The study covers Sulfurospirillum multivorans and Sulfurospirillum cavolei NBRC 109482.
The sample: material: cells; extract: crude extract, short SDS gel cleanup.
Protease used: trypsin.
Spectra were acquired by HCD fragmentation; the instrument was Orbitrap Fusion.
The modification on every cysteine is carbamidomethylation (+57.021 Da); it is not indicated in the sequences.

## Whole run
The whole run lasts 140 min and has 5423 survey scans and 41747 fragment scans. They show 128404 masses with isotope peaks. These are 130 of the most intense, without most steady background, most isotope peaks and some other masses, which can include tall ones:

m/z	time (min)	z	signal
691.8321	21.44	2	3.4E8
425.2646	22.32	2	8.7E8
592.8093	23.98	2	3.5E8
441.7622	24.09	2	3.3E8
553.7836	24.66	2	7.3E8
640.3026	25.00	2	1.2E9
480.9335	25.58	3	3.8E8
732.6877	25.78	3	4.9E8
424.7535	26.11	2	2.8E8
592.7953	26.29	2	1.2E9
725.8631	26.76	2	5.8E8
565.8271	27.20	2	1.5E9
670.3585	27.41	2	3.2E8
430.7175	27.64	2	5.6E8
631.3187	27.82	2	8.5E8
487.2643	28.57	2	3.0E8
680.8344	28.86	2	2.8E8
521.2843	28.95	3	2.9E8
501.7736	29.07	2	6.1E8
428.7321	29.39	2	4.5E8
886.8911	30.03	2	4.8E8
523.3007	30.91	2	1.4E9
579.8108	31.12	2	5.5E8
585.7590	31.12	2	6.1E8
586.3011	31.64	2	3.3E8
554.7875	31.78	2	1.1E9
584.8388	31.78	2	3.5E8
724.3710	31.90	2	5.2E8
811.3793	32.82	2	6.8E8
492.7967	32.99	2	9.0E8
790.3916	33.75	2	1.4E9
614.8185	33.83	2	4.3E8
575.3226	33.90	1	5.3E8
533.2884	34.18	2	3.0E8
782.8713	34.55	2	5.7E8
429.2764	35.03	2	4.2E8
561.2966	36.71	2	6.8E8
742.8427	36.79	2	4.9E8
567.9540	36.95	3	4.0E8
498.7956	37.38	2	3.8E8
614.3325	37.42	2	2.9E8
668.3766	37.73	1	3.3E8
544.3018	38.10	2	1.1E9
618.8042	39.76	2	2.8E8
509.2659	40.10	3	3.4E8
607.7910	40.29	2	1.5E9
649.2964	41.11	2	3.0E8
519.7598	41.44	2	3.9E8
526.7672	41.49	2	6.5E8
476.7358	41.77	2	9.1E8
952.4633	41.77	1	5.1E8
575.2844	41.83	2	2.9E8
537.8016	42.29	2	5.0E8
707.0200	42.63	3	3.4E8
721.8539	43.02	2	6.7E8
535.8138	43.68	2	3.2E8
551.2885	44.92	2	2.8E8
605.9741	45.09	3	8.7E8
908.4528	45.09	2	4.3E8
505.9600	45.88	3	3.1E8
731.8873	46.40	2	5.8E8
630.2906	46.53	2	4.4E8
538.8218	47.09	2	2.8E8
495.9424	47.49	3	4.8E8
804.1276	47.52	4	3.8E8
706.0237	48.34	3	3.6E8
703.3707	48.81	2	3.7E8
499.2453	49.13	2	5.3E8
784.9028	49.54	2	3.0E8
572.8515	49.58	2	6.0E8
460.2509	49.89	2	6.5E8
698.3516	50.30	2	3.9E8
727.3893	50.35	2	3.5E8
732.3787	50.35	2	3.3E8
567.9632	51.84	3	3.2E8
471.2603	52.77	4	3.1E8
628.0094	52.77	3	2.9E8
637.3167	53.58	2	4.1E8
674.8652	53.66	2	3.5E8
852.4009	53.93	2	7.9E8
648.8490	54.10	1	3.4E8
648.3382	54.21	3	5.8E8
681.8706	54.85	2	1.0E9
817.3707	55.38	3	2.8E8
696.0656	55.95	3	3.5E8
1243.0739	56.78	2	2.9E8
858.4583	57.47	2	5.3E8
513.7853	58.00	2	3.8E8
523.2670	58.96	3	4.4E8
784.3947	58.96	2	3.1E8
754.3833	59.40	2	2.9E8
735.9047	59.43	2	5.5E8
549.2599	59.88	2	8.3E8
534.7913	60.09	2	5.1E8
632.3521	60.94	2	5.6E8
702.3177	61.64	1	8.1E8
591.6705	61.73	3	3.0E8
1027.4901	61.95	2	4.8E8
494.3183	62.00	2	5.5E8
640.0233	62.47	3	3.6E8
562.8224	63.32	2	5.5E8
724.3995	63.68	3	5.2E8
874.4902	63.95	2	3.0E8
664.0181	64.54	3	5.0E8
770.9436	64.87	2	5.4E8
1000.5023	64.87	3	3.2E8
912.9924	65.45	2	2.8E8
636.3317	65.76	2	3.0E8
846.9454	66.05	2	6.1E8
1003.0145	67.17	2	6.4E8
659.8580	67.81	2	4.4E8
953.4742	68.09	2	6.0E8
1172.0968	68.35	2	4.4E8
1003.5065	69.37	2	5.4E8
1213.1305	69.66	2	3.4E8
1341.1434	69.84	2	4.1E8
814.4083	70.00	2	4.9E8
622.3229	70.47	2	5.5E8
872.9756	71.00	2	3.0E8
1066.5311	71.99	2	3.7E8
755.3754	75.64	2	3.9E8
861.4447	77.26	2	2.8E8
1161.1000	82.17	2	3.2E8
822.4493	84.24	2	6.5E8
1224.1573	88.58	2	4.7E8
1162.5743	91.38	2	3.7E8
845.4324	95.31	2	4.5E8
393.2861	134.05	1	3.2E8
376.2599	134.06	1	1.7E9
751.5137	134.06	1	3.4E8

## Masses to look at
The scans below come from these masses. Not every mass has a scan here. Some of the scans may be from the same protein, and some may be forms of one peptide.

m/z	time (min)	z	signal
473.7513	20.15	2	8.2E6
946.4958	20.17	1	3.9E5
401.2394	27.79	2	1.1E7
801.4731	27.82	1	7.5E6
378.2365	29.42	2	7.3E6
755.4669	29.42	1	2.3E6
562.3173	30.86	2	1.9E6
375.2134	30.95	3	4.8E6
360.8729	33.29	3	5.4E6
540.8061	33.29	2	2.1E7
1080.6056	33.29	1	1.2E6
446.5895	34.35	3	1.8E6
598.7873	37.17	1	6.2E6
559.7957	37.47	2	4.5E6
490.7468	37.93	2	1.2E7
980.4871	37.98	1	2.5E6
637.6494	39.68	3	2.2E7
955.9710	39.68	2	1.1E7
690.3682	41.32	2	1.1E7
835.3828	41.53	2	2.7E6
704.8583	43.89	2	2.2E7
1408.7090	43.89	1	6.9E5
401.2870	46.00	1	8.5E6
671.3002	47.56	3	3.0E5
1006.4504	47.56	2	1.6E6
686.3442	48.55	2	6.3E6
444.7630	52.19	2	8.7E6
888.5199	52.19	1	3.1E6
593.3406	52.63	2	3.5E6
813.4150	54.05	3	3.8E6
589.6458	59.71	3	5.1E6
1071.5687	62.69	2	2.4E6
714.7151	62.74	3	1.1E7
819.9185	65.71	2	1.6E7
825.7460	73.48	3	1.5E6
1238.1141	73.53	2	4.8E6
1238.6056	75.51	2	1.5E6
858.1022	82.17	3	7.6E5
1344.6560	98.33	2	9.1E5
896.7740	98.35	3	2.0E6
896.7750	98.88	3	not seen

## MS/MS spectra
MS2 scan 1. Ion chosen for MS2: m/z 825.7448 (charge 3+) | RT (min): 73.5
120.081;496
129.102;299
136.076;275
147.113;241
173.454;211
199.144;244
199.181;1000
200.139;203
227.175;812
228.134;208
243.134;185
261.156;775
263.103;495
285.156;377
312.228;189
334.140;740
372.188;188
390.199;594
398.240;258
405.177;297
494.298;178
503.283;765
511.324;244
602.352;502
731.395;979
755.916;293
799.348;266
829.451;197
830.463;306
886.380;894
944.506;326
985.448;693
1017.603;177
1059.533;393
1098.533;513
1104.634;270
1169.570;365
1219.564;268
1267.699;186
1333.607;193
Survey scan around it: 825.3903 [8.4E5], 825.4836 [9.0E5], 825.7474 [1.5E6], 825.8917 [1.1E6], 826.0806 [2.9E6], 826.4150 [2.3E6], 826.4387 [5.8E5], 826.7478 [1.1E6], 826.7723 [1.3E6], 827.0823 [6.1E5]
Fragment ions: 120.08 = F immonium, 129.10 = y1-H2O, 147.11 = y1, 199.18 = a2, 200.14 = internal IN-CO, 227.18 = b2, 228.13 = internal IN, 243.13 = internal LE, 261.16 = y3, 285.16 = internal ING, 334.14 = internal FEG, 372.19 = y4-H2O, 390.20 = y4, 398.24 = internal IING, 494.30 = b5-NH3, 503.28 = y5, 511.32 = b5, 602.35 = y6, 731.40 = y7, 830.46 = y8, 944.51 = y9, 1059.53 = y10, 1219.56 = y11, 1333.61 = y12
Likeliest peptide: LIINGLFEGNANCDNVEVLEGGK 0.99
Source protein: Bactofilin domain-containing protein (SMUL_2252, A0AA86AMF5)

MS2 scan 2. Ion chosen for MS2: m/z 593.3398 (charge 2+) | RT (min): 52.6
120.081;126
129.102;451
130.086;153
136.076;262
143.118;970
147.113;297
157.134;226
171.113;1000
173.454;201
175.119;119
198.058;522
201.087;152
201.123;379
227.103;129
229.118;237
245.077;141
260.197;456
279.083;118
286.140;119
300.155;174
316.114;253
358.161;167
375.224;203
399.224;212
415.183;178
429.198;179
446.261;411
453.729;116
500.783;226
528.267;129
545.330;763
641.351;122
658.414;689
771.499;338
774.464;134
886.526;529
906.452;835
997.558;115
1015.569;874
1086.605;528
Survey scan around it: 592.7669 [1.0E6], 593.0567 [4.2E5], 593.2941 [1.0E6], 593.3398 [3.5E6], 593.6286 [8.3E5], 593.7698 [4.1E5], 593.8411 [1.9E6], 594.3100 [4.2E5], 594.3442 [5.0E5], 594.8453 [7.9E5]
Fragment ions: 129.10 = y1-H2O, 130.09 = y1-NH3, 143.12 = a2, 147.11 = y1, 171.11 = b2, 201.09 = internal AE, 201.12 = internal DL-CO, 229.12 = internal DL, 245.08 = internal ED, 260.20 = y2, 286.14 = internal VAD, 300.16 = b3, 316.11 = internal AED, 358.16 = internal EDL, 375.22 = y3, 399.22 = internal IVAD, 415.18 = b4, 429.20 = internal AEDL, 446.26 = y4, 528.27 = b5, 545.33 = y5, 641.35 = b6, 658.41 = y6, 771.50 = y7, 886.53 = y8, 997.56 = y9-H2O, 1015.57 = y9, 1086.61 = y10
Likeliest peptide: VAEDLIVADIK 0.99
Source protein: DUF507 domain-containing protein (SMUL_2660, A0AA86AQK5)

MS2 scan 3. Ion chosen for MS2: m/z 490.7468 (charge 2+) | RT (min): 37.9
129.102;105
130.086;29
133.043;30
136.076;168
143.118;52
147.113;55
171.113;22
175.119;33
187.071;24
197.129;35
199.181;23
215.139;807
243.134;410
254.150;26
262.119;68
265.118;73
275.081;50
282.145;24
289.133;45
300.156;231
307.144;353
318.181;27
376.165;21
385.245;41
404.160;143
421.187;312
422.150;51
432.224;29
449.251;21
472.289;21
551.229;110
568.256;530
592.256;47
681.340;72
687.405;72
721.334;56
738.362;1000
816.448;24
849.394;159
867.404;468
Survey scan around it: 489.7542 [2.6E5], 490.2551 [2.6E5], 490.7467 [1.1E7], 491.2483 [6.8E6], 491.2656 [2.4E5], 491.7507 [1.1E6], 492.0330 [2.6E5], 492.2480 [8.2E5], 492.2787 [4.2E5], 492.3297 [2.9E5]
Fragment ions: 129.10 = y1-H2O, 130.09 = y1-NH3, 133.04 = C(cam) immonium, 143.12 = internal GI-CO, 147.11 = y1, 171.11 = internal GI, 187.07 = internal EG, 215.14 = a2, 243.13 = b2, 262.12 = internal FN, 275.08 = internal NC, 282.15 = b3-H2O, 289.13 = y2-H2O, 300.16 = b3, 307.14 = y2, 318.18 = internal GIF, 404.16 = y3-NH3, 421.19 = y3, 422.15 = internal FNC, 432.22 = internal GIFN, 551.23 = y4-NH3, 568.26 = y4, 681.34 = y5, 721.33 = y6-NH3, 738.36 = y6, 849.39 = y7-H2O, 867.40 = y7
Likeliest peptide: IEGIFNCK 0.99
Source protein: Bactofilin domain-containing protein (SMUL_2252, A0AA86AMF5)

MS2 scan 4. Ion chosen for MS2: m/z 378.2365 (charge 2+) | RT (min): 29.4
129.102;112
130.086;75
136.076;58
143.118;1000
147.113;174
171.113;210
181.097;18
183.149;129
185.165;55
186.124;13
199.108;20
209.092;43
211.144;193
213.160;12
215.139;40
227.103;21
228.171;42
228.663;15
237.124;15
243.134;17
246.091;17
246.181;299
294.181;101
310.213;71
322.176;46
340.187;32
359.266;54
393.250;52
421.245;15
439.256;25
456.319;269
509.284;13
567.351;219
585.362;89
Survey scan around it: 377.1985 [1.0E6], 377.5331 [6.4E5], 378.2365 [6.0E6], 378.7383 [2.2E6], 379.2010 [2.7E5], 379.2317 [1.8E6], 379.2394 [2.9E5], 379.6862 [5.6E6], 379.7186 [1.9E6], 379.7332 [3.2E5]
Fragment ions: 129.10 = y1-H2O, 130.09 = y1-NH3, 143.12 = a2, 147.11 = y1, 171.11 = b2, 183.15 = internal PI-CO, 185.17 = internal IV-CO, 199.11 = internal EP-CO, 209.09 = internal EP-H2O, 211.14 = internal PI, 213.16 = internal IV, 215.14 = internal LE-CO, 227.10 = internal EP, 228.17 = y2-H2O, 228.66 = y4++, 243.13 = internal LE, 246.18 = y2, 310.21 = internal PIV, 322.18 = internal LEP-H2O, 340.19 = internal LEP, 359.27 = y3, 439.26 = internal EPIV, 456.32 = y4, 567.35 = y5-H2O, 585.36 = y5
Likeliest peptide: GLEPIVK 0.99
Source protein: DUF507 domain-containing protein (SMUL_2660, A0AA86AQK5)

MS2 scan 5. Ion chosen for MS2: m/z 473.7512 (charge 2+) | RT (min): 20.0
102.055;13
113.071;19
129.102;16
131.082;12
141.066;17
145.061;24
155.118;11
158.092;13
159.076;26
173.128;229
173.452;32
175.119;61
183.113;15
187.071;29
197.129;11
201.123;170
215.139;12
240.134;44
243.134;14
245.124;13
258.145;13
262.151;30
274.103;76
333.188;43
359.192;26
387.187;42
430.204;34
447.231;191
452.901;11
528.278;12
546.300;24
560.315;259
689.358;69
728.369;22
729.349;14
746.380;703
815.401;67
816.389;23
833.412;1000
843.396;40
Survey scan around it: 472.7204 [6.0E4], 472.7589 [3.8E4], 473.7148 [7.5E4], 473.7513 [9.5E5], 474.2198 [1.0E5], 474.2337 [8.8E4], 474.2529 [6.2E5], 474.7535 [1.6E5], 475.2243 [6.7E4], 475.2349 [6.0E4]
Fragment ions: 102.06 = E immonium, 131.08 = internal AS-CO, 141.07 = internal AS-H2O, 145.06 = internal SG, 158.09 = y1-NH3, 159.08 = internal AS, 173.13 = a2, 175.12 = y1, 183.11 = b2-H2O, 187.07 = internal GE, 201.12 = b2, 215.14 = internal EI-CO, 240.13 = b3-H2O, 243.13 = internal EI, 245.12 = y2-NH3, 258.15 = b3, 262.15 = y2, 274.10 = internal SGE, 333.19 = y3, 359.19 = a4, 387.19 = b4, 430.20 = y4-NH3, 447.23 = y4, 560.32 = y5, 689.36 = y6, 728.37 = y7-H2O, 729.35 = y7-NH3, 746.38 = y7, 815.40 = y8-H2O, 816.39 = y8-NH3, 833.41 = y8
Likeliest peptide: ISGEINASR 0.99
Source protein: Bactofilin domain-containing protein (SMUL_2252, A0AA86AMF5)

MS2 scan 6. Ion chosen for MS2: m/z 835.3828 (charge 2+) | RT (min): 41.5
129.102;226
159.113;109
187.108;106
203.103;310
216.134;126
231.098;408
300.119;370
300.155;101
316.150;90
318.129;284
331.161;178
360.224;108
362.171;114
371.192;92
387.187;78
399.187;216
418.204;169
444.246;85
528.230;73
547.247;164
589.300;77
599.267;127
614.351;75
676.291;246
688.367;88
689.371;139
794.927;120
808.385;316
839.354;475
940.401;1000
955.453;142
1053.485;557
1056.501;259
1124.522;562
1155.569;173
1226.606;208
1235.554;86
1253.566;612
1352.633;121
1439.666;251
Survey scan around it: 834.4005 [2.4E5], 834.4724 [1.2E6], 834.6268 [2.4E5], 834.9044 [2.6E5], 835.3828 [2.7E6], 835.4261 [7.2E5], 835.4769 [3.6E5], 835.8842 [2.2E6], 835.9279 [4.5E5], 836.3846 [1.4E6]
Fragment ions: 159.11 = internal SV-CO, 187.11 = internal SV, 203.10 = a2, 231.10 = b2, 300.12 = b3-H2O, 300.16 = internal VEA, 316.15 = internal ESV, 318.13 = b3, 387.19 = internal SVEA, 399.19 = b4-H2O, 418.20 = y3, 528.23 = b5-H2O, 547.25 = y4, 599.27 = b6-H2O, 676.29 = y5, 839.35 = y6, 940.40 = y7, 1053.49 = y8, 1124.52 = y9, 1235.55 = y10-H2O, 1253.57 = y10, 1352.63 = y11, 1439.67 = y12
Likeliest peptide: TESVEALTYEEQRD 0.99
Source protein: Bactofilin domain-containing protein (SMUL_2252, A0AA86AMF5)
Further peaks fit a co-eluting peptide: SKDIAVTFPETYGNK/2 at m/z 835.43, with 216.13 = b2, 331.16 = b3, 444.25 = b4, 614.35 = b6, 808.39 = y7, 955.45 = y8, 1056.50 = y9, 1155.57 = y10, 1226.61 = y11

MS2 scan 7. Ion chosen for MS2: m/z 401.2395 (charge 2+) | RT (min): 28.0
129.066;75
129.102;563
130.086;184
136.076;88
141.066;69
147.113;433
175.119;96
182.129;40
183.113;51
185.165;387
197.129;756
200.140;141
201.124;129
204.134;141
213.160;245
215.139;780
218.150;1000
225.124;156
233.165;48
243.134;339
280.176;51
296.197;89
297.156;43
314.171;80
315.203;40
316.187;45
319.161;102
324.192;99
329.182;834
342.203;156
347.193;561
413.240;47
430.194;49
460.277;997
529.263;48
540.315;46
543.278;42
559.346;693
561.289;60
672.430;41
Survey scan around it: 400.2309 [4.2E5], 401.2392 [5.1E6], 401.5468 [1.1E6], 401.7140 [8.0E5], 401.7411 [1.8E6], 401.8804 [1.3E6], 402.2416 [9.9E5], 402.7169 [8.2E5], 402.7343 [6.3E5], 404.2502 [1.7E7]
Fragment ions: 129.10 = y1-H2O, 130.09 = y1-NH3, 147.11 = y1, 185.17 = internal LV-CO, 200.14 = y2-H2O, 201.12 = y2-NH3, 213.16 = internal LV, 215.14 = a2, 218.15 = y2, 225.12 = b2-H2O, 243.13 = b2, 280.18 = y5++, 314.17 = internal IEA, 324.19 = b3-H2O, 329.18 = y3-H2O, 342.20 = b3, 347.19 = y3, 413.24 = internal VIEA, 460.28 = y4, 559.35 = y5, 672.43 = y6
Likeliest peptide: ELVIEAK 0.99
Source protein: Bactofilin domain-containing protein (SMUL_2252, A0AA86AMF5)

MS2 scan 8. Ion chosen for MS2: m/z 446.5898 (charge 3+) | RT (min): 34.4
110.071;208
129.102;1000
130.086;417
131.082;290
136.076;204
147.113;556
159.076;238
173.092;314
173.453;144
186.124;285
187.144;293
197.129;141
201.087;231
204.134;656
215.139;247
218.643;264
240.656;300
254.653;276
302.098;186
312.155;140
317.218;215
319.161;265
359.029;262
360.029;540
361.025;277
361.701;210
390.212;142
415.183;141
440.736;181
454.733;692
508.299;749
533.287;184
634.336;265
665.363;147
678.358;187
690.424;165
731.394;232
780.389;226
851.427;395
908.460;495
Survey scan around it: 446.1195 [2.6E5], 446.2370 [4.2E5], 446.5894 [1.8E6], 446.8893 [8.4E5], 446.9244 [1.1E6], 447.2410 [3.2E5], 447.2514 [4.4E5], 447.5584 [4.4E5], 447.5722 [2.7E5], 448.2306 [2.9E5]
Fragment ions: 110.07 = H immonium, 129.10 = y1-H2O, 130.09 = y1-NH3, 147.11 = y1, 186.12 = b3++, 204.13 = y2, 254.65 = b4++, 302.10 = internal DGE, 317.22 = y3, 361.70 = b6++, 390.21 = b7++, 415.18 = internal DGEI, 454.73 = b8++, 508.30 = b4, 731.39 = y7, 908.46 = b8
Likeliest peptide: TRLHVDGEIIGK 0.99
Source protein: Bactofilin domain-containing protein (SMUL_2252, A0AA86AMF5)

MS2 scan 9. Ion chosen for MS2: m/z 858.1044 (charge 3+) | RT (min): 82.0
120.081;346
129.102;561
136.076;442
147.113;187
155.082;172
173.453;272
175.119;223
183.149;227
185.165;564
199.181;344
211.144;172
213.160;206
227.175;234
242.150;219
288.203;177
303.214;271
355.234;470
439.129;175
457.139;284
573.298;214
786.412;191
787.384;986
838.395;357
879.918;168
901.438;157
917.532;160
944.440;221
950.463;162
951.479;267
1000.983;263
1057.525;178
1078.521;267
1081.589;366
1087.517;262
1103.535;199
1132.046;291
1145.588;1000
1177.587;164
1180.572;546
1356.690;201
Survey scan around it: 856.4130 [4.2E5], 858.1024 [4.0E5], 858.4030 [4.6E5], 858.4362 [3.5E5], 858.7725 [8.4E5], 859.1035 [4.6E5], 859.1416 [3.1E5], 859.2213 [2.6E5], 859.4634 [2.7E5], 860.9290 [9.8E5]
Fragment ions: 120.08 = F immonium, 136.08 = Y immonium, 175.12 = y1, 185.17 = a2, 213.16 = b2, 288.20 = y2, 838.40 = y6, 951.48 = y7, 1103.54 = b10
Likeliest peptide: LVPGSEEYDLIFEKLYEEELR via the M+1 peak 0.85
Source protein: DUF507 domain-containing protein (SMUL_2660, A0AA86AQK5)

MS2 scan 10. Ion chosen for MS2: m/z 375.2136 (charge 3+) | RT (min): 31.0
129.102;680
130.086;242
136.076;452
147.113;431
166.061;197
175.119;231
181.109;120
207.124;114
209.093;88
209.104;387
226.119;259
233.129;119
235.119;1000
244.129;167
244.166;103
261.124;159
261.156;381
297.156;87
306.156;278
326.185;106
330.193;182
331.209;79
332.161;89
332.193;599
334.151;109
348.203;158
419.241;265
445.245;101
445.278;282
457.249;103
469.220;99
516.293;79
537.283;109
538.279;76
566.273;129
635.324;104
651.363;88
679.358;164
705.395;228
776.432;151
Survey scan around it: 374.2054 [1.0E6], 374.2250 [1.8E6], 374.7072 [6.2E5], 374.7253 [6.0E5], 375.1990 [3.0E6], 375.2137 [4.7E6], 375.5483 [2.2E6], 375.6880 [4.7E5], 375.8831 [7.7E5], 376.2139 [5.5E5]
Fragment ions: 129.10 = y1-H2O, 130.09 = y1-NH3, 136.08 = Y immonium, 147.11 = y1, 181.11 = internal HA-CO, 207.12 = internal PH-CO, 209.10 = internal HA, 233.13 = internal PY-CO, 235.12 = internal PH, 244.13 = y2-NH3, 261.12 = internal PY, 261.16 = y2, 306.16 = internal PHA, 330.19 = b3-H2O, 332.16 = internal APY, 332.19 = y3, 348.20 = b3, 419.24 = b4, 445.25 = internal APYI, 445.28 = y4, 457.25 = y8++, 469.22 = internal HAPY, 516.29 = b5, 566.27 = internal PHAPY, 651.36 = a6, 679.36 = b6, 705.40 = y6, 776.43 = y7
Likeliest peptide: LPHAPYIANK 0.99
Source protein: DUF507 domain-containing protein (SMUL_2660, A0AA86AQK5)

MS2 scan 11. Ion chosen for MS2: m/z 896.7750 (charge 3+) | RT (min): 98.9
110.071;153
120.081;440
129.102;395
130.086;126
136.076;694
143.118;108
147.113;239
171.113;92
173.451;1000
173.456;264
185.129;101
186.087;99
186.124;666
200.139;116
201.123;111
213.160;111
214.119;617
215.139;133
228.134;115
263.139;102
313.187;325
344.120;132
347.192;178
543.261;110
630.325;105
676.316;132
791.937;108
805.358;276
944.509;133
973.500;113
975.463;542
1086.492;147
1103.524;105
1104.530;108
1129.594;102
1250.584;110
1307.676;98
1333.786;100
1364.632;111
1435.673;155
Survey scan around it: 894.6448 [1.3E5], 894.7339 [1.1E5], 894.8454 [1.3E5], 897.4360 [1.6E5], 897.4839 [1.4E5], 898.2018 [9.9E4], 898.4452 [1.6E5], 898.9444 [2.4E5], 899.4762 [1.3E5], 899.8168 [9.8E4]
Fragment ions: 120.08 = F immonium, 129.10 = y1-H2O, 130.09 = y1-NH3, 136.08 = Y immonium, 143.12 = internal VA-CO, 147.11 = y1, 171.11 = internal VA, 185.13 = internal AI, 186.09 = internal AN, 186.12 = a2, 214.12 = b2, 263.14 = internal VY, 313.19 = b3, 347.19 = y3, 543.26 = y10-H2O++, 630.33 = b6-H2O, 676.32 = y6, 805.36 = y7, 973.50 = b9-H2O, 975.46 = y9, 1086.49 = y10-NH3, 1103.52 = y10, 1104.53 = y10 iso1, 1250.58 = y11, 1364.63 = y12, 1435.67 = y13
Likeliest peptide: NVVYTAIETYVANFQGIEDDVAEK 0.90
Source protein: DUF507 domain-containing protein (SMUL_2660, A0AA86AQK5)

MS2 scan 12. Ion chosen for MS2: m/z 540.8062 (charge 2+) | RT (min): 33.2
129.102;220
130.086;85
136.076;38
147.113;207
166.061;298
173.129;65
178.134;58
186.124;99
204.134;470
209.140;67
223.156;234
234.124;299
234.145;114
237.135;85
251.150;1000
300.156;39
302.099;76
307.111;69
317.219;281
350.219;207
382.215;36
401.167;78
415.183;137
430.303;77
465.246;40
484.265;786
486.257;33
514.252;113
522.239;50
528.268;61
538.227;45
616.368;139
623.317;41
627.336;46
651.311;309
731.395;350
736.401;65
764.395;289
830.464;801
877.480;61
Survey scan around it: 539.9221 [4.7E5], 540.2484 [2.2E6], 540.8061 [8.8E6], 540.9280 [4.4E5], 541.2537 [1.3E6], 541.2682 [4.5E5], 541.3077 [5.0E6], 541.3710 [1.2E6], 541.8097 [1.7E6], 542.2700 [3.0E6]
Against scan 8, this peptide measures about 257.15 Da lighter. Recurring here: scan 8's y1, y2, y3 and y7. Shifted by that mass: that scan's b4 to 251.15 (b2 here), b8 to 651.31 (b6 here).
Fragment ions: 129.10 = y1-H2O, 130.09 = y1-NH3, 147.11 = y1, 186.12 = y2-H2O, 204.13 = y2, 209.14 = internal HV-CO, 223.16 = a2, 237.14 = internal HV, 251.15 = b2, 300.16 = internal GEI, 302.10 = internal DGE, 317.22 = y3, 350.22 = b3, 401.17 = internal VDGE, 415.18 = internal DGEI, 430.30 = y4, 465.25 = b4, 484.27 = y9++, 616.37 = y6, 623.32 = a6, 651.31 = b6, 731.40 = y7, 736.40 = a7, 764.40 = b7, 830.46 = y8, 877.48 = b8
Likeliest peptide: LHVDGEIIGK 0.99
Source protein: Bactofilin domain-containing protein (SMUL_2252, A0AA86AMF5)

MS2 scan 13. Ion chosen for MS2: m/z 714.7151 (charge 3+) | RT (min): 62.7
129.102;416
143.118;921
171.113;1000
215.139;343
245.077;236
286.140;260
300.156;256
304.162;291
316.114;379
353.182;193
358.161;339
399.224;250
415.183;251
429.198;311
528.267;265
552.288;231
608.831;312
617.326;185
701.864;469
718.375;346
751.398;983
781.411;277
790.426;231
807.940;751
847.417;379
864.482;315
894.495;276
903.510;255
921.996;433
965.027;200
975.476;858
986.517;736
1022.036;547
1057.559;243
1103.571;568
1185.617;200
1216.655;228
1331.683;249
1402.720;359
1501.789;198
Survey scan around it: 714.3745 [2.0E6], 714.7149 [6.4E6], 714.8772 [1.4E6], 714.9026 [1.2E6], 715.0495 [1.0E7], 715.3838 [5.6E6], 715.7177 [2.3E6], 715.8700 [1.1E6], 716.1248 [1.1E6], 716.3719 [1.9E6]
Relative to scan 2, this peptide measures about 956.46 Da heavier. Shared peaks include scan 2's b2, b3, b4 and b5. Moved by the same mass: scan 2's y1 to 1103.57 (y9 here), y2 to 1216.66 (y10 here), y3 to 1331.68 (y11 here), y4 to 1402.72 (y12 here), y5 to 1501.79 (y13 here).
Fragment ions: 143.12 = a2, 171.11 = b2, 245.08 = internal ED, 286.14 = internal VAD, 300.16 = b3, 304.16 = y2, 316.11 = internal AED, 358.16 = internal EDL, 399.22 = internal IVAD, 415.18 = b4, 429.20 = internal AEDL, 528.27 = b5, 552.29 = y9++, 608.83 = y10++, 617.33 = y5, 701.86 = y12++, 718.38 = y6, 751.40 = y13++, 807.94 = y14++, 847.42 = y7, 864.48 = y15++, 922.00 = y16++, 975.48 = y8, 986.52 = y17++, 1022.04 = y18++, 1103.57 = y9, 1216.66 = y10, 1331.68 = y11, 1402.72 = y12, 1501.79 = y13
Likeliest peptide: VAEDLIVADIKQETALEER 0.99
Source protein: DUF507 domain-containing protein (SMUL_2660, A0AA86AQK5)

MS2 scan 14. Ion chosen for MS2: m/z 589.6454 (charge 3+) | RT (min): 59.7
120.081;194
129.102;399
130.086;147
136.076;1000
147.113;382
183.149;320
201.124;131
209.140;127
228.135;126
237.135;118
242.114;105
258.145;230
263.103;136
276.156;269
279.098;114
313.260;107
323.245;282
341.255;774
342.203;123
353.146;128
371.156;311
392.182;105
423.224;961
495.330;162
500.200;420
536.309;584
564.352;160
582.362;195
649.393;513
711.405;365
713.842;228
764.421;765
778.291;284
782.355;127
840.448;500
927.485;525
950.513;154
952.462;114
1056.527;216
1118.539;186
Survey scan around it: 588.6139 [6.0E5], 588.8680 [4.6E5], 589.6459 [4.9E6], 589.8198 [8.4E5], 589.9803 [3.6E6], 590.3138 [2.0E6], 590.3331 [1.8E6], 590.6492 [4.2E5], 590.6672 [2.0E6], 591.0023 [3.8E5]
Fragment ions: 120.08 = F immonium, 129.10 = y1-H2O, 130.09 = y1-NH3, 136.08 = Y immonium, 147.11 = y1, 242.11 = internal PGS, 258.15 = y2-H2O, 276.16 = y2, 279.10 = internal YD, 313.26 = a3, 323.25 = b3-H2O, 341.26 = b3, 342.20 = internal DLI, 371.16 = internal PGSE, 392.18 = internal YDL, 423.22 = y3, 495.33 = b5, 500.20 = internal PGSEE, 536.31 = y4, 564.35 = b6-H2O, 582.36 = b6, 649.39 = y5, 711.41 = b7, 713.84 = y12++, 764.42 = y6, 840.45 = b8, 927.49 = y7, 1056.53 = y8, 1118.54 = b10
Likeliest peptide: KLVPGSEEYDLIFEK 0.99
Source protein: DUF507 domain-containing protein (SMUL_2660, A0AA86AQK5)

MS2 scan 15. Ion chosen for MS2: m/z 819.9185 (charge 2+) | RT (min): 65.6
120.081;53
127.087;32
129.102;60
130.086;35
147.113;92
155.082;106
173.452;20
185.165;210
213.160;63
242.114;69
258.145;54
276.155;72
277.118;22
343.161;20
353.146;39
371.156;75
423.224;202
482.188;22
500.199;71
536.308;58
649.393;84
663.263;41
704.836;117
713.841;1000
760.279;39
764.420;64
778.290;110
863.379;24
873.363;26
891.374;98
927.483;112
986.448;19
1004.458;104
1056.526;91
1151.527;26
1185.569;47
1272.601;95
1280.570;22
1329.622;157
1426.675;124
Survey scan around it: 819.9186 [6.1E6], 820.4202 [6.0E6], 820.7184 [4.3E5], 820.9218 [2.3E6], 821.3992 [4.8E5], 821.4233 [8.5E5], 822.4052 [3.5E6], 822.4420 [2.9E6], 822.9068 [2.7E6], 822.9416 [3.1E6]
Against scan 14, this peptide measures about 128.09 Da lighter. The peaks in common include scan 14's y2, y3, y4, y5, y6, y7, y8 and y12++. Shifted by that mass: scan 14's b3 to 213.16 (b2 here).
Fragment ions: 120.08 = F immonium, 127.09 = internal PG-CO, 129.10 = y1-H2O, 130.09 = y1-NH3, 147.11 = y1, 155.08 = internal PG, 185.17 = a2, 213.16 = b2, 242.11 = internal PGS, 258.15 = y2-H2O, 276.16 = y2, 277.12 = internal FE, 371.16 = internal PGSE, 423.22 = y3, 500.20 = internal PGSEE, 536.31 = y4, 649.39 = y5, 663.26 = internal PGSEEY, 704.84 = y12-H2O++, 713.84 = y12++, 764.42 = y6, 927.48 = y7, 1056.53 = y8, 1185.57 = y9, 1272.60 = y10, 1329.62 = y11, 1426.68 = y12
Likeliest peptide: LVPGSEEYDLIFEK 0.99
Source protein: DUF507 domain-containing protein (SMUL_2660, A0AA86AQK5)

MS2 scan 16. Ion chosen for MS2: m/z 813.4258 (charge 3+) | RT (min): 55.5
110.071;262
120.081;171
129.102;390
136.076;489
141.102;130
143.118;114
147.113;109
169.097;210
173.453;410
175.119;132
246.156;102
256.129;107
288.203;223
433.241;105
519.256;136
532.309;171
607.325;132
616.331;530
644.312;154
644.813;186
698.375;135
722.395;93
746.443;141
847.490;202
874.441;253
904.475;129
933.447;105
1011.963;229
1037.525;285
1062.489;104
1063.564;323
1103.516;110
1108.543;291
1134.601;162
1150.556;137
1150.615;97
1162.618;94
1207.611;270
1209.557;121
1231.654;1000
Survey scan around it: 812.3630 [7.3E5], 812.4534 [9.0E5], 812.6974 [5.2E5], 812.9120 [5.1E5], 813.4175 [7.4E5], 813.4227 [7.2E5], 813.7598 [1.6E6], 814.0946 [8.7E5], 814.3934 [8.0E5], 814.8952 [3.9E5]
Fragment ions: 120.08 = F immonium, 129.10 = y1-H2O, 136.08 = Y immonium, 141.10 = internal PA-CO, 143.12 = a2, 147.11 = y1, 169.10 = internal PA, 256.13 = internal PAS, 433.24 = y5, 519.26 = b9++, 532.31 = y6, 607.33 = y13-H2O++, 616.33 = y13++, 746.44 = y8, 847.49 = y9, 874.44 = b8, 1063.56 = y11, 1108.54 = b10, 1134.60 = y12, 1207.61 = b11, 1231.65 = y13
Likeliest peptide: GIFNKADQYAVPASETTIVASGAK 0.99
Source protein: Bactofilin domain-containing protein (SMUL_2252, A0AA86AMF5)

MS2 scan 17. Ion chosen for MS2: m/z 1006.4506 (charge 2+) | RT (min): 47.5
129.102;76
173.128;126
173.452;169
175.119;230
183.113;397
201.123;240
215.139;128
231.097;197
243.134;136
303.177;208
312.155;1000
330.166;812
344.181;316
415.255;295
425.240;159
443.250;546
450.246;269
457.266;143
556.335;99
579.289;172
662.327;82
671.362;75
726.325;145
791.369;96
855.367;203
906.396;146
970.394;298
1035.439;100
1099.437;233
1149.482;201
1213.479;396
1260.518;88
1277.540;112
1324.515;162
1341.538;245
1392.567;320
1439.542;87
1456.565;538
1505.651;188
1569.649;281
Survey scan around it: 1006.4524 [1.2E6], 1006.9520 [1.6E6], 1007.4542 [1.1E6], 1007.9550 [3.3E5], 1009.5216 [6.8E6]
Fragment ions: 173.13 = a2, 175.12 = y1, 183.11 = b2-H2O, 201.12 = b2, 215.14 = internal EI-CO, 231.10 = internal TE, 243.13 = internal EI, 303.18 = y2, 312.16 = b3-H2O, 330.17 = b3, 344.18 = internal TEI, 415.26 = a4, 425.24 = b4-H2O, 443.25 = b4, 450.25 = y3, 457.27 = internal TEIL, 556.34 = b5, 579.29 = y4, 662.33 = y5-CH4SO, 671.36 = b6, 726.33 = y5, 791.37 = y6-CH4SO, 855.37 = y6, 906.40 = y14++, 970.39 = y7, 1035.44 = y8-CH4SO, 1099.44 = y8, 1149.48 = y9-CH4SO, 1213.48 = y9, 1277.54 = y10-CH4SO, 1324.52 = y10-NH3, 1341.54 = y10, 1392.57 = y11-CH4SO, 1439.54 = y11-NH3, 1456.57 = y11, 1505.65 = y12-CH4SO, 1569.65 = y12
Likeliest peptide: VTEILDQNEDEM(+15.99)EFQR 0.99
Source protein: DUF507 domain-containing protein (SMUL_2660, A0AA86AQK5)

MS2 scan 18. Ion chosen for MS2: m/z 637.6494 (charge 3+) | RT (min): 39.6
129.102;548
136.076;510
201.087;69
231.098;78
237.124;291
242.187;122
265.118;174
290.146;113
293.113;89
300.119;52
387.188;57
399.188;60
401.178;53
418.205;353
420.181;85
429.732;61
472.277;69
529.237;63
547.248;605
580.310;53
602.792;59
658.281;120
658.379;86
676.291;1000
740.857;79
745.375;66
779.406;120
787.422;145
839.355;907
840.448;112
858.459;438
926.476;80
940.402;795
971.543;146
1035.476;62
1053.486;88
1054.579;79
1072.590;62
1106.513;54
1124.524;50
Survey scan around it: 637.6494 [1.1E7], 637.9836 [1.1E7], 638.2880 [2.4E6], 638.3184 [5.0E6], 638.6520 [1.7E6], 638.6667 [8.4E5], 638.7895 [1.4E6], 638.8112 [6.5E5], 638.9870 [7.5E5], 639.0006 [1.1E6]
Against scan 6, this peptide measures about 241.18 Da heavier. Recurring here: that scan's y3, y4, y5, y6, y7, y8 and y9. Shifted by that mass: scan 6's b2 to 472.28 (b4 here).
Fragment ions: 136.08 = Y immonium, 201.09 = internal EA, 231.10 = internal TE, 237.12 = internal TY-CO, 242.19 = b2, 265.12 = internal TY, 290.15 = y2, 293.11 = internal YE, 387.19 = internal SVEA, 401.18 = y3-NH3, 418.21 = y3, 420.18 = y6++, 429.73 = b8++, 472.28 = b4, 529.24 = y4-H2O, 547.25 = y4, 658.28 = y5-H2O, 658.38 = b6, 676.29 = y5, 787.42 = b7, 839.36 = y6, 840.45 = b8-H2O, 858.46 = b8, 940.40 = y7, 971.54 = b9, 1035.48 = y8-H2O, 1053.49 = y8, 1054.58 = b10-H2O, 1072.59 = b10, 1106.51 = y9-H2O, 1124.52 = y9
Likeliest peptide: IKTESVEALTYEEQRD 0.98
Source protein: Bactofilin domain-containing protein (SMUL_2252, A0AA86AMF5)

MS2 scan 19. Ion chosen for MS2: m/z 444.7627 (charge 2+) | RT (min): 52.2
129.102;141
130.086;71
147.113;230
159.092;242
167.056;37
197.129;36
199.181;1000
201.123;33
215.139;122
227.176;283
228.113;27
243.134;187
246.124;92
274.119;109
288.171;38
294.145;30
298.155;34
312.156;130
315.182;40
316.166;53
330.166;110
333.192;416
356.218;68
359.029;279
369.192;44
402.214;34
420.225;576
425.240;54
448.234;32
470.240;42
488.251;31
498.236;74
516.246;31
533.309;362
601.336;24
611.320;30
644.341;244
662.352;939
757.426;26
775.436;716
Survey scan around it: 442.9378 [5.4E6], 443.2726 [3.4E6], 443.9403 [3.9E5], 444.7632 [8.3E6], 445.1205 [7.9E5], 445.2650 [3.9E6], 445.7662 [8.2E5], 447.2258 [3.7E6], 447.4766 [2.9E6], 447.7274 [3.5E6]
Fragment ions: 129.10 = y1-H2O, 130.09 = y1-NH3, 147.11 = y1, 159.09 = W immonium, 199.18 = a2, 201.12 = internal IS, 215.14 = internal LE-CO, 227.18 = b2, 243.13 = internal LE, 246.12 = internal SW-CO, 274.12 = internal SW, 312.16 = internal EIS-H2O, 315.18 = y2-H2O, 316.17 = y2-NH3, 330.17 = internal EIS, 333.19 = y2, 356.22 = b3, 402.21 = y3-H2O, 420.23 = y3, 516.25 = internal EISW, 533.31 = y4, 644.34 = y5-H2O, 662.35 = y5, 757.43 = y6-H2O, 775.44 = y6
Likeliest peptide: ILEISWK 0.99
Source protein: DUF507 domain-containing protein (SMUL_2660, A0AA86AQK5)

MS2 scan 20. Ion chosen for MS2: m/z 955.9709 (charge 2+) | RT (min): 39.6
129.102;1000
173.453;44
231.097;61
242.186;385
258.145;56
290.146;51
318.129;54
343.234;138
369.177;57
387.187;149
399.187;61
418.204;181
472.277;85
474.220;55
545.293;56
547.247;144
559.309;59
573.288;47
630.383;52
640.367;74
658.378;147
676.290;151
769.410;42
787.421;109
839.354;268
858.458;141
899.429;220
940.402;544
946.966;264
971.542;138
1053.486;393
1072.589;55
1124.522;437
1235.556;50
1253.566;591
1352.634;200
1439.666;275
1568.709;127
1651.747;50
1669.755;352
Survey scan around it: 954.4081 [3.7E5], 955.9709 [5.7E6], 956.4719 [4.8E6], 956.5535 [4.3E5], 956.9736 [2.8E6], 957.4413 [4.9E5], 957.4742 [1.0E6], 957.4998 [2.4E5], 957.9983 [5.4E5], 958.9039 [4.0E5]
The same neutral mass as scan 18, in a different charge state and at about the same time. Shared peaks include that scan's y2, y3, y4, y5, y6, y7, y8 and y9.
Fragment ions: 231.10 = internal TE, 242.19 = b2, 290.15 = y2, 318.13 = internal TES, 343.23 = b3, 387.19 = internal SVEA, 418.20 = y3, 472.28 = b4, 547.25 = y4, 559.31 = b5, 630.38 = a6, 640.37 = b6-H2O, 658.38 = b6, 676.29 = y5, 769.41 = b7-H2O, 787.42 = b7, 839.35 = y6, 858.46 = b8, 899.43 = y15++, 940.40 = y7, 946.97 = parent-H2O++, 971.54 = b9, 1053.49 = y8, 1072.59 = b10, 1124.52 = y9, 1235.56 = y10-H2O, 1253.57 = y10, 1352.63 = y11, 1439.67 = y12, 1568.71 = y13, 1651.75 = y14-H2O, 1669.76 = y14
Likeliest peptide: IKTESVEALTYEEQRD 0.99
Source protein: Bactofilin domain-containing protein (SMUL_2252, A0AA86AMF5)

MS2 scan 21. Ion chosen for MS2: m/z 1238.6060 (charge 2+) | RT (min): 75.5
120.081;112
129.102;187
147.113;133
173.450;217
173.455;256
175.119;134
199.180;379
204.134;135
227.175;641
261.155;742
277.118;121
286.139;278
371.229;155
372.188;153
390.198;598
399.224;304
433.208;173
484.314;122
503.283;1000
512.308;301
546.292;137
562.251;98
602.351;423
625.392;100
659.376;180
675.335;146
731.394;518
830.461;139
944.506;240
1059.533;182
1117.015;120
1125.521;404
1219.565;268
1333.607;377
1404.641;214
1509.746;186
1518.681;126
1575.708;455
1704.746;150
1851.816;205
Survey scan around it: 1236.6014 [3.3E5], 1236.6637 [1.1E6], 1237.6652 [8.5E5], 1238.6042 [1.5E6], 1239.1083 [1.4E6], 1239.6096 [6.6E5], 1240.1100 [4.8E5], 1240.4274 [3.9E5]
Fragment ions: 120.08 = F immonium, 129.10 = y1-H2O, 147.11 = y1, 199.18 = a2, 204.13 = y2, 227.18 = b2, 261.16 = y3, 277.12 = internal FE, 372.19 = y4-H2O, 390.20 = y4, 399.22 = internal VLEG, 503.28 = y5, 602.35 = y6, 731.39 = y7, 830.46 = y8, 944.51 = y9, 1059.53 = y10, 1219.57 = y11, 1333.61 = y12, 1404.64 = y13, 1518.68 = y14, 1575.71 = y15, 1704.75 = y16, 1851.82 = y17
Likeliest peptide: LIINGLFEGNANCDNVEVLEGGK via the M+1 peak 0.90
Source protein: Bactofilin domain-containing protein (SMUL_2252, A0AA86AMF5)

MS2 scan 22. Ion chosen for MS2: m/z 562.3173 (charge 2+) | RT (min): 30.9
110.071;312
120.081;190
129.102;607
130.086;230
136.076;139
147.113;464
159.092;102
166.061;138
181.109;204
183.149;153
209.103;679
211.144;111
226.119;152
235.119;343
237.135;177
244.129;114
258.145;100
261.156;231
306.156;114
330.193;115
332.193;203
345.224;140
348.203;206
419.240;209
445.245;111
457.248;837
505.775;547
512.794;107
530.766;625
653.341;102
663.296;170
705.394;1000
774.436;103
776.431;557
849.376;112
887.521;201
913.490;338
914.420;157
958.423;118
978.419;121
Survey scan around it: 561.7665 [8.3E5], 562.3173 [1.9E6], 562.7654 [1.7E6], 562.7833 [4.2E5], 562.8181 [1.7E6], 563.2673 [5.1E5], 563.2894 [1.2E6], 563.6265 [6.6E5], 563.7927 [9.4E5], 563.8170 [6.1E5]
The same neutral mass as scan 10, at another charge and at about the same time. The peaks in common include that scan's b3, b4, y1, y2, y3, y6, y7 and y8++.
Fragment ions: 110.07 = H immonium, 129.10 = y1-H2O, 130.09 = y1-NH3, 136.08 = Y immonium, 147.11 = y1, 181.11 = internal HA-CO, 183.15 = a2, 209.10 = internal HA, 211.14 = b2, 235.12 = internal PH, 244.13 = y2-NH3, 261.16 = y2, 306.16 = internal PHA, 330.19 = b3-H2O, 332.19 = y3, 348.20 = b3, 419.24 = b4, 445.25 = internal APYI, 457.25 = y8++, 505.78 = y9++, 705.39 = y6, 774.44 = b7-H2O, 776.43 = y7, 913.49 = y8
Likeliest peptide: LPHAPYIANK 0.99
Source protein: DUF507 domain-containing protein (SMUL_2660, A0AA86AQK5)

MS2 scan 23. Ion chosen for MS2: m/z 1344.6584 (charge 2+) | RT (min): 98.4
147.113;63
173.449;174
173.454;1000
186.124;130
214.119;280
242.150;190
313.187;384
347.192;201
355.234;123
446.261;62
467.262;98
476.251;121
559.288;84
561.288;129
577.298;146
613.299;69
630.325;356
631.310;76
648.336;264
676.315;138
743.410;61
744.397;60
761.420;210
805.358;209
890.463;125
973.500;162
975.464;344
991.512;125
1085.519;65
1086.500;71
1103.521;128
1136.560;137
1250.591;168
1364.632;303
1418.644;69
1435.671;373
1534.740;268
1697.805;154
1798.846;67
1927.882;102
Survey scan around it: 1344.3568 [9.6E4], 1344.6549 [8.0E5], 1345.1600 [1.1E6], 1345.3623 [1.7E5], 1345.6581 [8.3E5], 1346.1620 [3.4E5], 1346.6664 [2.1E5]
Same neutral mass as scan 11, in a different charge state. The peaks in common include scan 11's y3, y6, y7, y9, y10, y11, y12 and y13.
Fragment ions: 147.11 = y1, 186.12 = a2, 214.12 = b2, 313.19 = b3, 347.19 = y3, 446.26 = y4, 476.25 = b4, 559.29 = b5-H2O, 561.29 = y5, 577.30 = b5, 630.33 = b6-H2O, 631.31 = b6-NH3, 648.34 = b6, 676.32 = y6, 743.41 = b7-H2O, 744.40 = b7-NH3, 761.42 = b7, 805.36 = y7, 890.46 = b8, 973.50 = b9-H2O, 975.46 = y9, 991.51 = b9, 1085.52 = y10-H2O, 1086.50 = y10-NH3, 1103.52 = y10, 1136.56 = b10-H2O, 1250.59 = y11, 1364.63 = y12, 1418.64 = y13-NH3, 1435.67 = y13, 1534.74 = y14, 1697.81 = y15, 1798.85 = y16, 1927.88 = y17
Likeliest peptide: NVVYTAIETYVANFQGIEDDVAEK 0.99
Source protein: DUF507 domain-containing protein (SMUL_2660, A0AA86AQK5)

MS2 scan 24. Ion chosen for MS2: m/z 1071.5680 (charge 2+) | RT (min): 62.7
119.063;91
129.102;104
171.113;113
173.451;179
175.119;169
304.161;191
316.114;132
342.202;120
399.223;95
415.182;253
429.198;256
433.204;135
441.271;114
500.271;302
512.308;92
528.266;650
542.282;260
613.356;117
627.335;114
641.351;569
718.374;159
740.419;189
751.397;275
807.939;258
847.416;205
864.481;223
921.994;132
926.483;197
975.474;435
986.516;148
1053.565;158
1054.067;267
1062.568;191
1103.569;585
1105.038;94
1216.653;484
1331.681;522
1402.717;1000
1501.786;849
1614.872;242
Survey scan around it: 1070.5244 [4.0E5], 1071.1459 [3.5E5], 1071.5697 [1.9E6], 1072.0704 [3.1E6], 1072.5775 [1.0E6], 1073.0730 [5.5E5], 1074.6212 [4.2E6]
The same neutral mass as scan 13, in a different charge state and at about the same time. Shared peaks include that scan's y11, y12, y13, y13++, y14++, y15++, y16++ and y17++.
Fragment ions: 171.11 = b2, 175.12 = y1, 304.16 = y2, 316.11 = internal AED, 342.20 = internal DLI, 399.22 = internal IVAD, 415.18 = b4, 429.20 = internal AEDL, 433.20 = y3, 441.27 = internal DLIV, 500.27 = a5, 528.27 = b5, 613.36 = a6, 641.35 = b6, 718.37 = y6, 740.42 = b7, 751.40 = y13++, 807.94 = y14++, 847.42 = y7, 864.48 = y15++, 921.99 = y16++, 926.48 = b9, 975.47 = y8, 986.52 = y17++, 1062.57 = parent-H2O++, 1103.57 = y9, 1216.65 = y10, 1331.68 = y11, 1402.72 = y12, 1501.79 = y13, 1614.87 = y14
Likeliest peptide: VAEDLIVADIKQETALEER 0.99
Source protein: DUF507 domain-containing protein (SMUL_2660, A0AA86AQK5)

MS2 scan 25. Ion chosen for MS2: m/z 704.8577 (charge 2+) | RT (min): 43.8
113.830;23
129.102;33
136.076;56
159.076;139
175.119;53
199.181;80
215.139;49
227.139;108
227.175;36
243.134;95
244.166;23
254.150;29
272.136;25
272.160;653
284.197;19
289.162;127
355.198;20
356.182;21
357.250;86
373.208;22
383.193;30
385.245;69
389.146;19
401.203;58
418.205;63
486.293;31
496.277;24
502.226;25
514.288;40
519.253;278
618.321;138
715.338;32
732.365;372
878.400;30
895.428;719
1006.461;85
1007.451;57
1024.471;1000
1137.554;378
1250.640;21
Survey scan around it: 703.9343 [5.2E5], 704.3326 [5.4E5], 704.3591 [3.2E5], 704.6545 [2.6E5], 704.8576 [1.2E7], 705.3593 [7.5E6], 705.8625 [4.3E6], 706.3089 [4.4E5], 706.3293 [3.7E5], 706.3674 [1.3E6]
Fragment ions: 136.08 = Y immonium, 159.08 = b2, 175.12 = y1, 199.18 = internal LI-CO, 215.14 = internal IE-CO, 227.18 = internal LI, 243.13 = internal IE, 244.17 = a3, 254.15 = b3-H2O, 272.14 = y2-NH3, 272.16 = b3, 284.20 = internal GLI, 289.16 = y2, 357.25 = a4, 385.25 = b4, 418.21 = y3, 486.29 = a5, 496.28 = b5-H2O, 502.23 = y4-NH3, 514.29 = b5, 519.25 = y4, 618.32 = y5, 715.34 = y6-NH3, 732.37 = y6, 878.40 = y7-NH3, 895.43 = y7, 1006.46 = y8-H2O, 1007.45 = y8-NH3, 1024.47 = y8, 1137.55 = y9, 1250.64 = y10
Likeliest peptide: TGLIEYNVTENR 0.99
Source protein: DUF507 domain-containing protein (SMUL_2660, A0AA86AQK5)

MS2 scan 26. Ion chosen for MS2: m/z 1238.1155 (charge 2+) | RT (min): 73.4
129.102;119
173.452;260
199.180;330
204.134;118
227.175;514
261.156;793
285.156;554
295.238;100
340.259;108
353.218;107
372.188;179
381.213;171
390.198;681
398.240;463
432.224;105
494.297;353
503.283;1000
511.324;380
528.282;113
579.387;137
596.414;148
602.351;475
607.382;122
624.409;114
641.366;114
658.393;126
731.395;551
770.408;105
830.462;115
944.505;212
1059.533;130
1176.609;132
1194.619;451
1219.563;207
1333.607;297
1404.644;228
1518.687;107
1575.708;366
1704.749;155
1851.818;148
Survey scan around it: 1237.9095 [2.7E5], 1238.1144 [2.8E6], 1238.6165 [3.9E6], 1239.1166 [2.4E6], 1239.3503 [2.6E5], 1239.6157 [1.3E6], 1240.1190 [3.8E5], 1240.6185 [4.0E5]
The same neutral mass as scan 1, at another charge and at about the same time. The peaks in common include scan 1's y5, y6, y7, y8, y9, y10, y11 and y12.
Fragment ions: 129.10 = y1-H2O, 199.18 = a2, 204.13 = y2, 227.18 = b2, 261.16 = y3, 285.16 = internal ING, 340.26 = b3, 372.19 = y4-H2O, 390.20 = y4, 398.24 = internal IING, 432.22 = internal NGLF, 494.30 = b5-NH3, 503.28 = y5, 511.32 = b5, 596.41 = a6, 602.35 = y6, 607.38 = b6-NH3, 624.41 = b6, 731.40 = y7, 830.46 = y8, 944.51 = y9, 1059.53 = y10, 1219.56 = y11, 1333.61 = y12, 1404.64 = y13, 1518.69 = y14, 1575.71 = y15, 1704.75 = y16, 1851.82 = y17
Likeliest peptide: LIINGLFEGNANCDNVEVLEGGK 0.99
Source protein: Bactofilin domain-containing protein (SMUL_2252, A0AA86AMF5)

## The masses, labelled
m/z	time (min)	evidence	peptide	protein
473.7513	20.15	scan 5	ISGEINASR	Bactofilin domain-containing protein (A0AA86AMF5)
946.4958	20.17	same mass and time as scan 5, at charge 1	ISGEINASR	Bactofilin domain-containing protein (A0AA86AMF5)
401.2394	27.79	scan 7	ELVIEAK	Bactofilin domain-containing protein (A0AA86AMF5)
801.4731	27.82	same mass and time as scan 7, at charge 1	ELVIEAK	Bactofilin domain-containing protein (A0AA86AMF5)
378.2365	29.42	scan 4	GLEPIVK	DUF507 domain-containing protein (A0AA86AQK5)
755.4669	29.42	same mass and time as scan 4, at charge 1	GLEPIVK	DUF507 domain-containing protein (A0AA86AQK5)
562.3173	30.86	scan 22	LPHAPYIANK	DUF507 domain-containing protein (A0AA86AQK5)
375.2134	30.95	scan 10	LPHAPYIANK	DUF507 domain-containing protein (A0AA86AQK5)
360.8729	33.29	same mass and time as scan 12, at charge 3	LHVDGEIIGK	Bactofilin domain-containing protein (A0AA86AMF5)
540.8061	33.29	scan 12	LHVDGEIIGK	Bactofilin domain-containing protein (A0AA86AMF5)
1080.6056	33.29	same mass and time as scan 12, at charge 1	LHVDGEIIGK	Bactofilin domain-containing protein (A0AA86AMF5)
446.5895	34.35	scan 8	TRLHVDGEIIGK	Bactofilin domain-containing protein (A0AA86AMF5)
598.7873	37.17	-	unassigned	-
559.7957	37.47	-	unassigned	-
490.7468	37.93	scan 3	IEGIFNCK	Bactofilin domain-containing protein (A0AA86AMF5)
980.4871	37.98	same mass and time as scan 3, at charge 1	IEGIFNCK	Bactofilin domain-containing protein (A0AA86AMF5)
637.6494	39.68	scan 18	IKTESVEALTYEEQRD	Bactofilin domain-containing protein (A0AA86AMF5)
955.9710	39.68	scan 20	IKTESVEALTYEEQRD	Bactofilin domain-containing protein (A0AA86AMF5)
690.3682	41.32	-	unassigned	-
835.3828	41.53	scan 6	TESVEALTYEEQRD	Bactofilin domain-containing protein (A0AA86AMF5)
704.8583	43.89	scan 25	TGLIEYNVTENR	DUF507 domain-containing protein (A0AA86AQK5)
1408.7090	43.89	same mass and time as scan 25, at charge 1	TGLIEYNVTENR	DUF507 domain-containing protein (A0AA86AQK5)
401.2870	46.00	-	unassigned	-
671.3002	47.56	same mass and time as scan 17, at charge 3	VTEILDQNEDEM(+15.99)EFQR	DUF507 domain-containing protein (A0AA86AQK5)
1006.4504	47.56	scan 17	VTEILDQNEDEM(+15.99)EFQR	DUF507 domain-containing protein (A0AA86AQK5)
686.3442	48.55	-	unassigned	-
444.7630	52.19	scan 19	ILEISWK	DUF507 domain-containing protein (A0AA86AQK5)
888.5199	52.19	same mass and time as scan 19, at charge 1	ILEISWK	DUF507 domain-containing protein (A0AA86AQK5)
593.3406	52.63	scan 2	VAEDLIVADIK	DUF507 domain-containing protein (A0AA86AQK5)
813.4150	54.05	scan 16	GIFNKADQYAVPASETTIVASGAK	Bactofilin domain-containing protein (A0AA86AMF5)
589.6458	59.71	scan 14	KLVPGSEEYDLIFEK	DUF507 domain-containing protein (A0AA86AQK5)
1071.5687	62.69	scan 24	VAEDLIVADIKQETALEER	DUF507 domain-containing protein (A0AA86AQK5)
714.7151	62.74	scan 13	VAEDLIVADIKQETALEER	DUF507 domain-containing protein (A0AA86AQK5)
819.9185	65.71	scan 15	LVPGSEEYDLIFEK	DUF507 domain-containing protein (A0AA86AQK5)
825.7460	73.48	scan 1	LIINGLFEGNANCDNVEVLEGGK	Bactofilin domain-containing protein (A0AA86AMF5)
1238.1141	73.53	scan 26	LIINGLFEGNANCDNVEVLEGGK	Bactofilin domain-containing protein (A0AA86AMF5)
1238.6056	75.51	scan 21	LIINGLFEGNANCDNVEVLEGGK via the M+1 peak	Bactofilin domain-containing protein (A0AA86AMF5)
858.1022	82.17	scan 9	LVPGSEEYDLIFEKLYEEELR via the M+1 peak	DUF507 domain-containing protein (A0AA86AQK5)
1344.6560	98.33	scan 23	NVVYTAIETYVANFQGIEDDVAEK	DUF507 domain-containing protein (A0AA86AQK5)
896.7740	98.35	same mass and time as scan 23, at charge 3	NVVYTAIETYVANFQGIEDDVAEK	DUF507 domain-containing protein (A0AA86AQK5)
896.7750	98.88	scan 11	NVVYTAIETYVANFQGIEDDVAEK	DUF507 domain-containing protein (A0AA86AQK5)

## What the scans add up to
- Scans 1, 3, 5, 6, 7, 8, 12, 16, 18, 20, 21 and 26: 9 peptides of Bactofilin domain-containing protein (SMUL_2252, A0AA86AMF5). These scans cover residues 2-45, 60-91, 100-106 and 115-130 of its 130 residues.
- Scans 2, 4, 9, 10, 11, 13, 14, 15, 17, 19, 22, 23, 24 and 25: 11 peptides of DUF507 domain-containing protein (SMUL_2660, A0AA86AQK5). These scans cover residues 5-14, 30-71, 106-124, 127-150 and 157-178 of its 184 residues.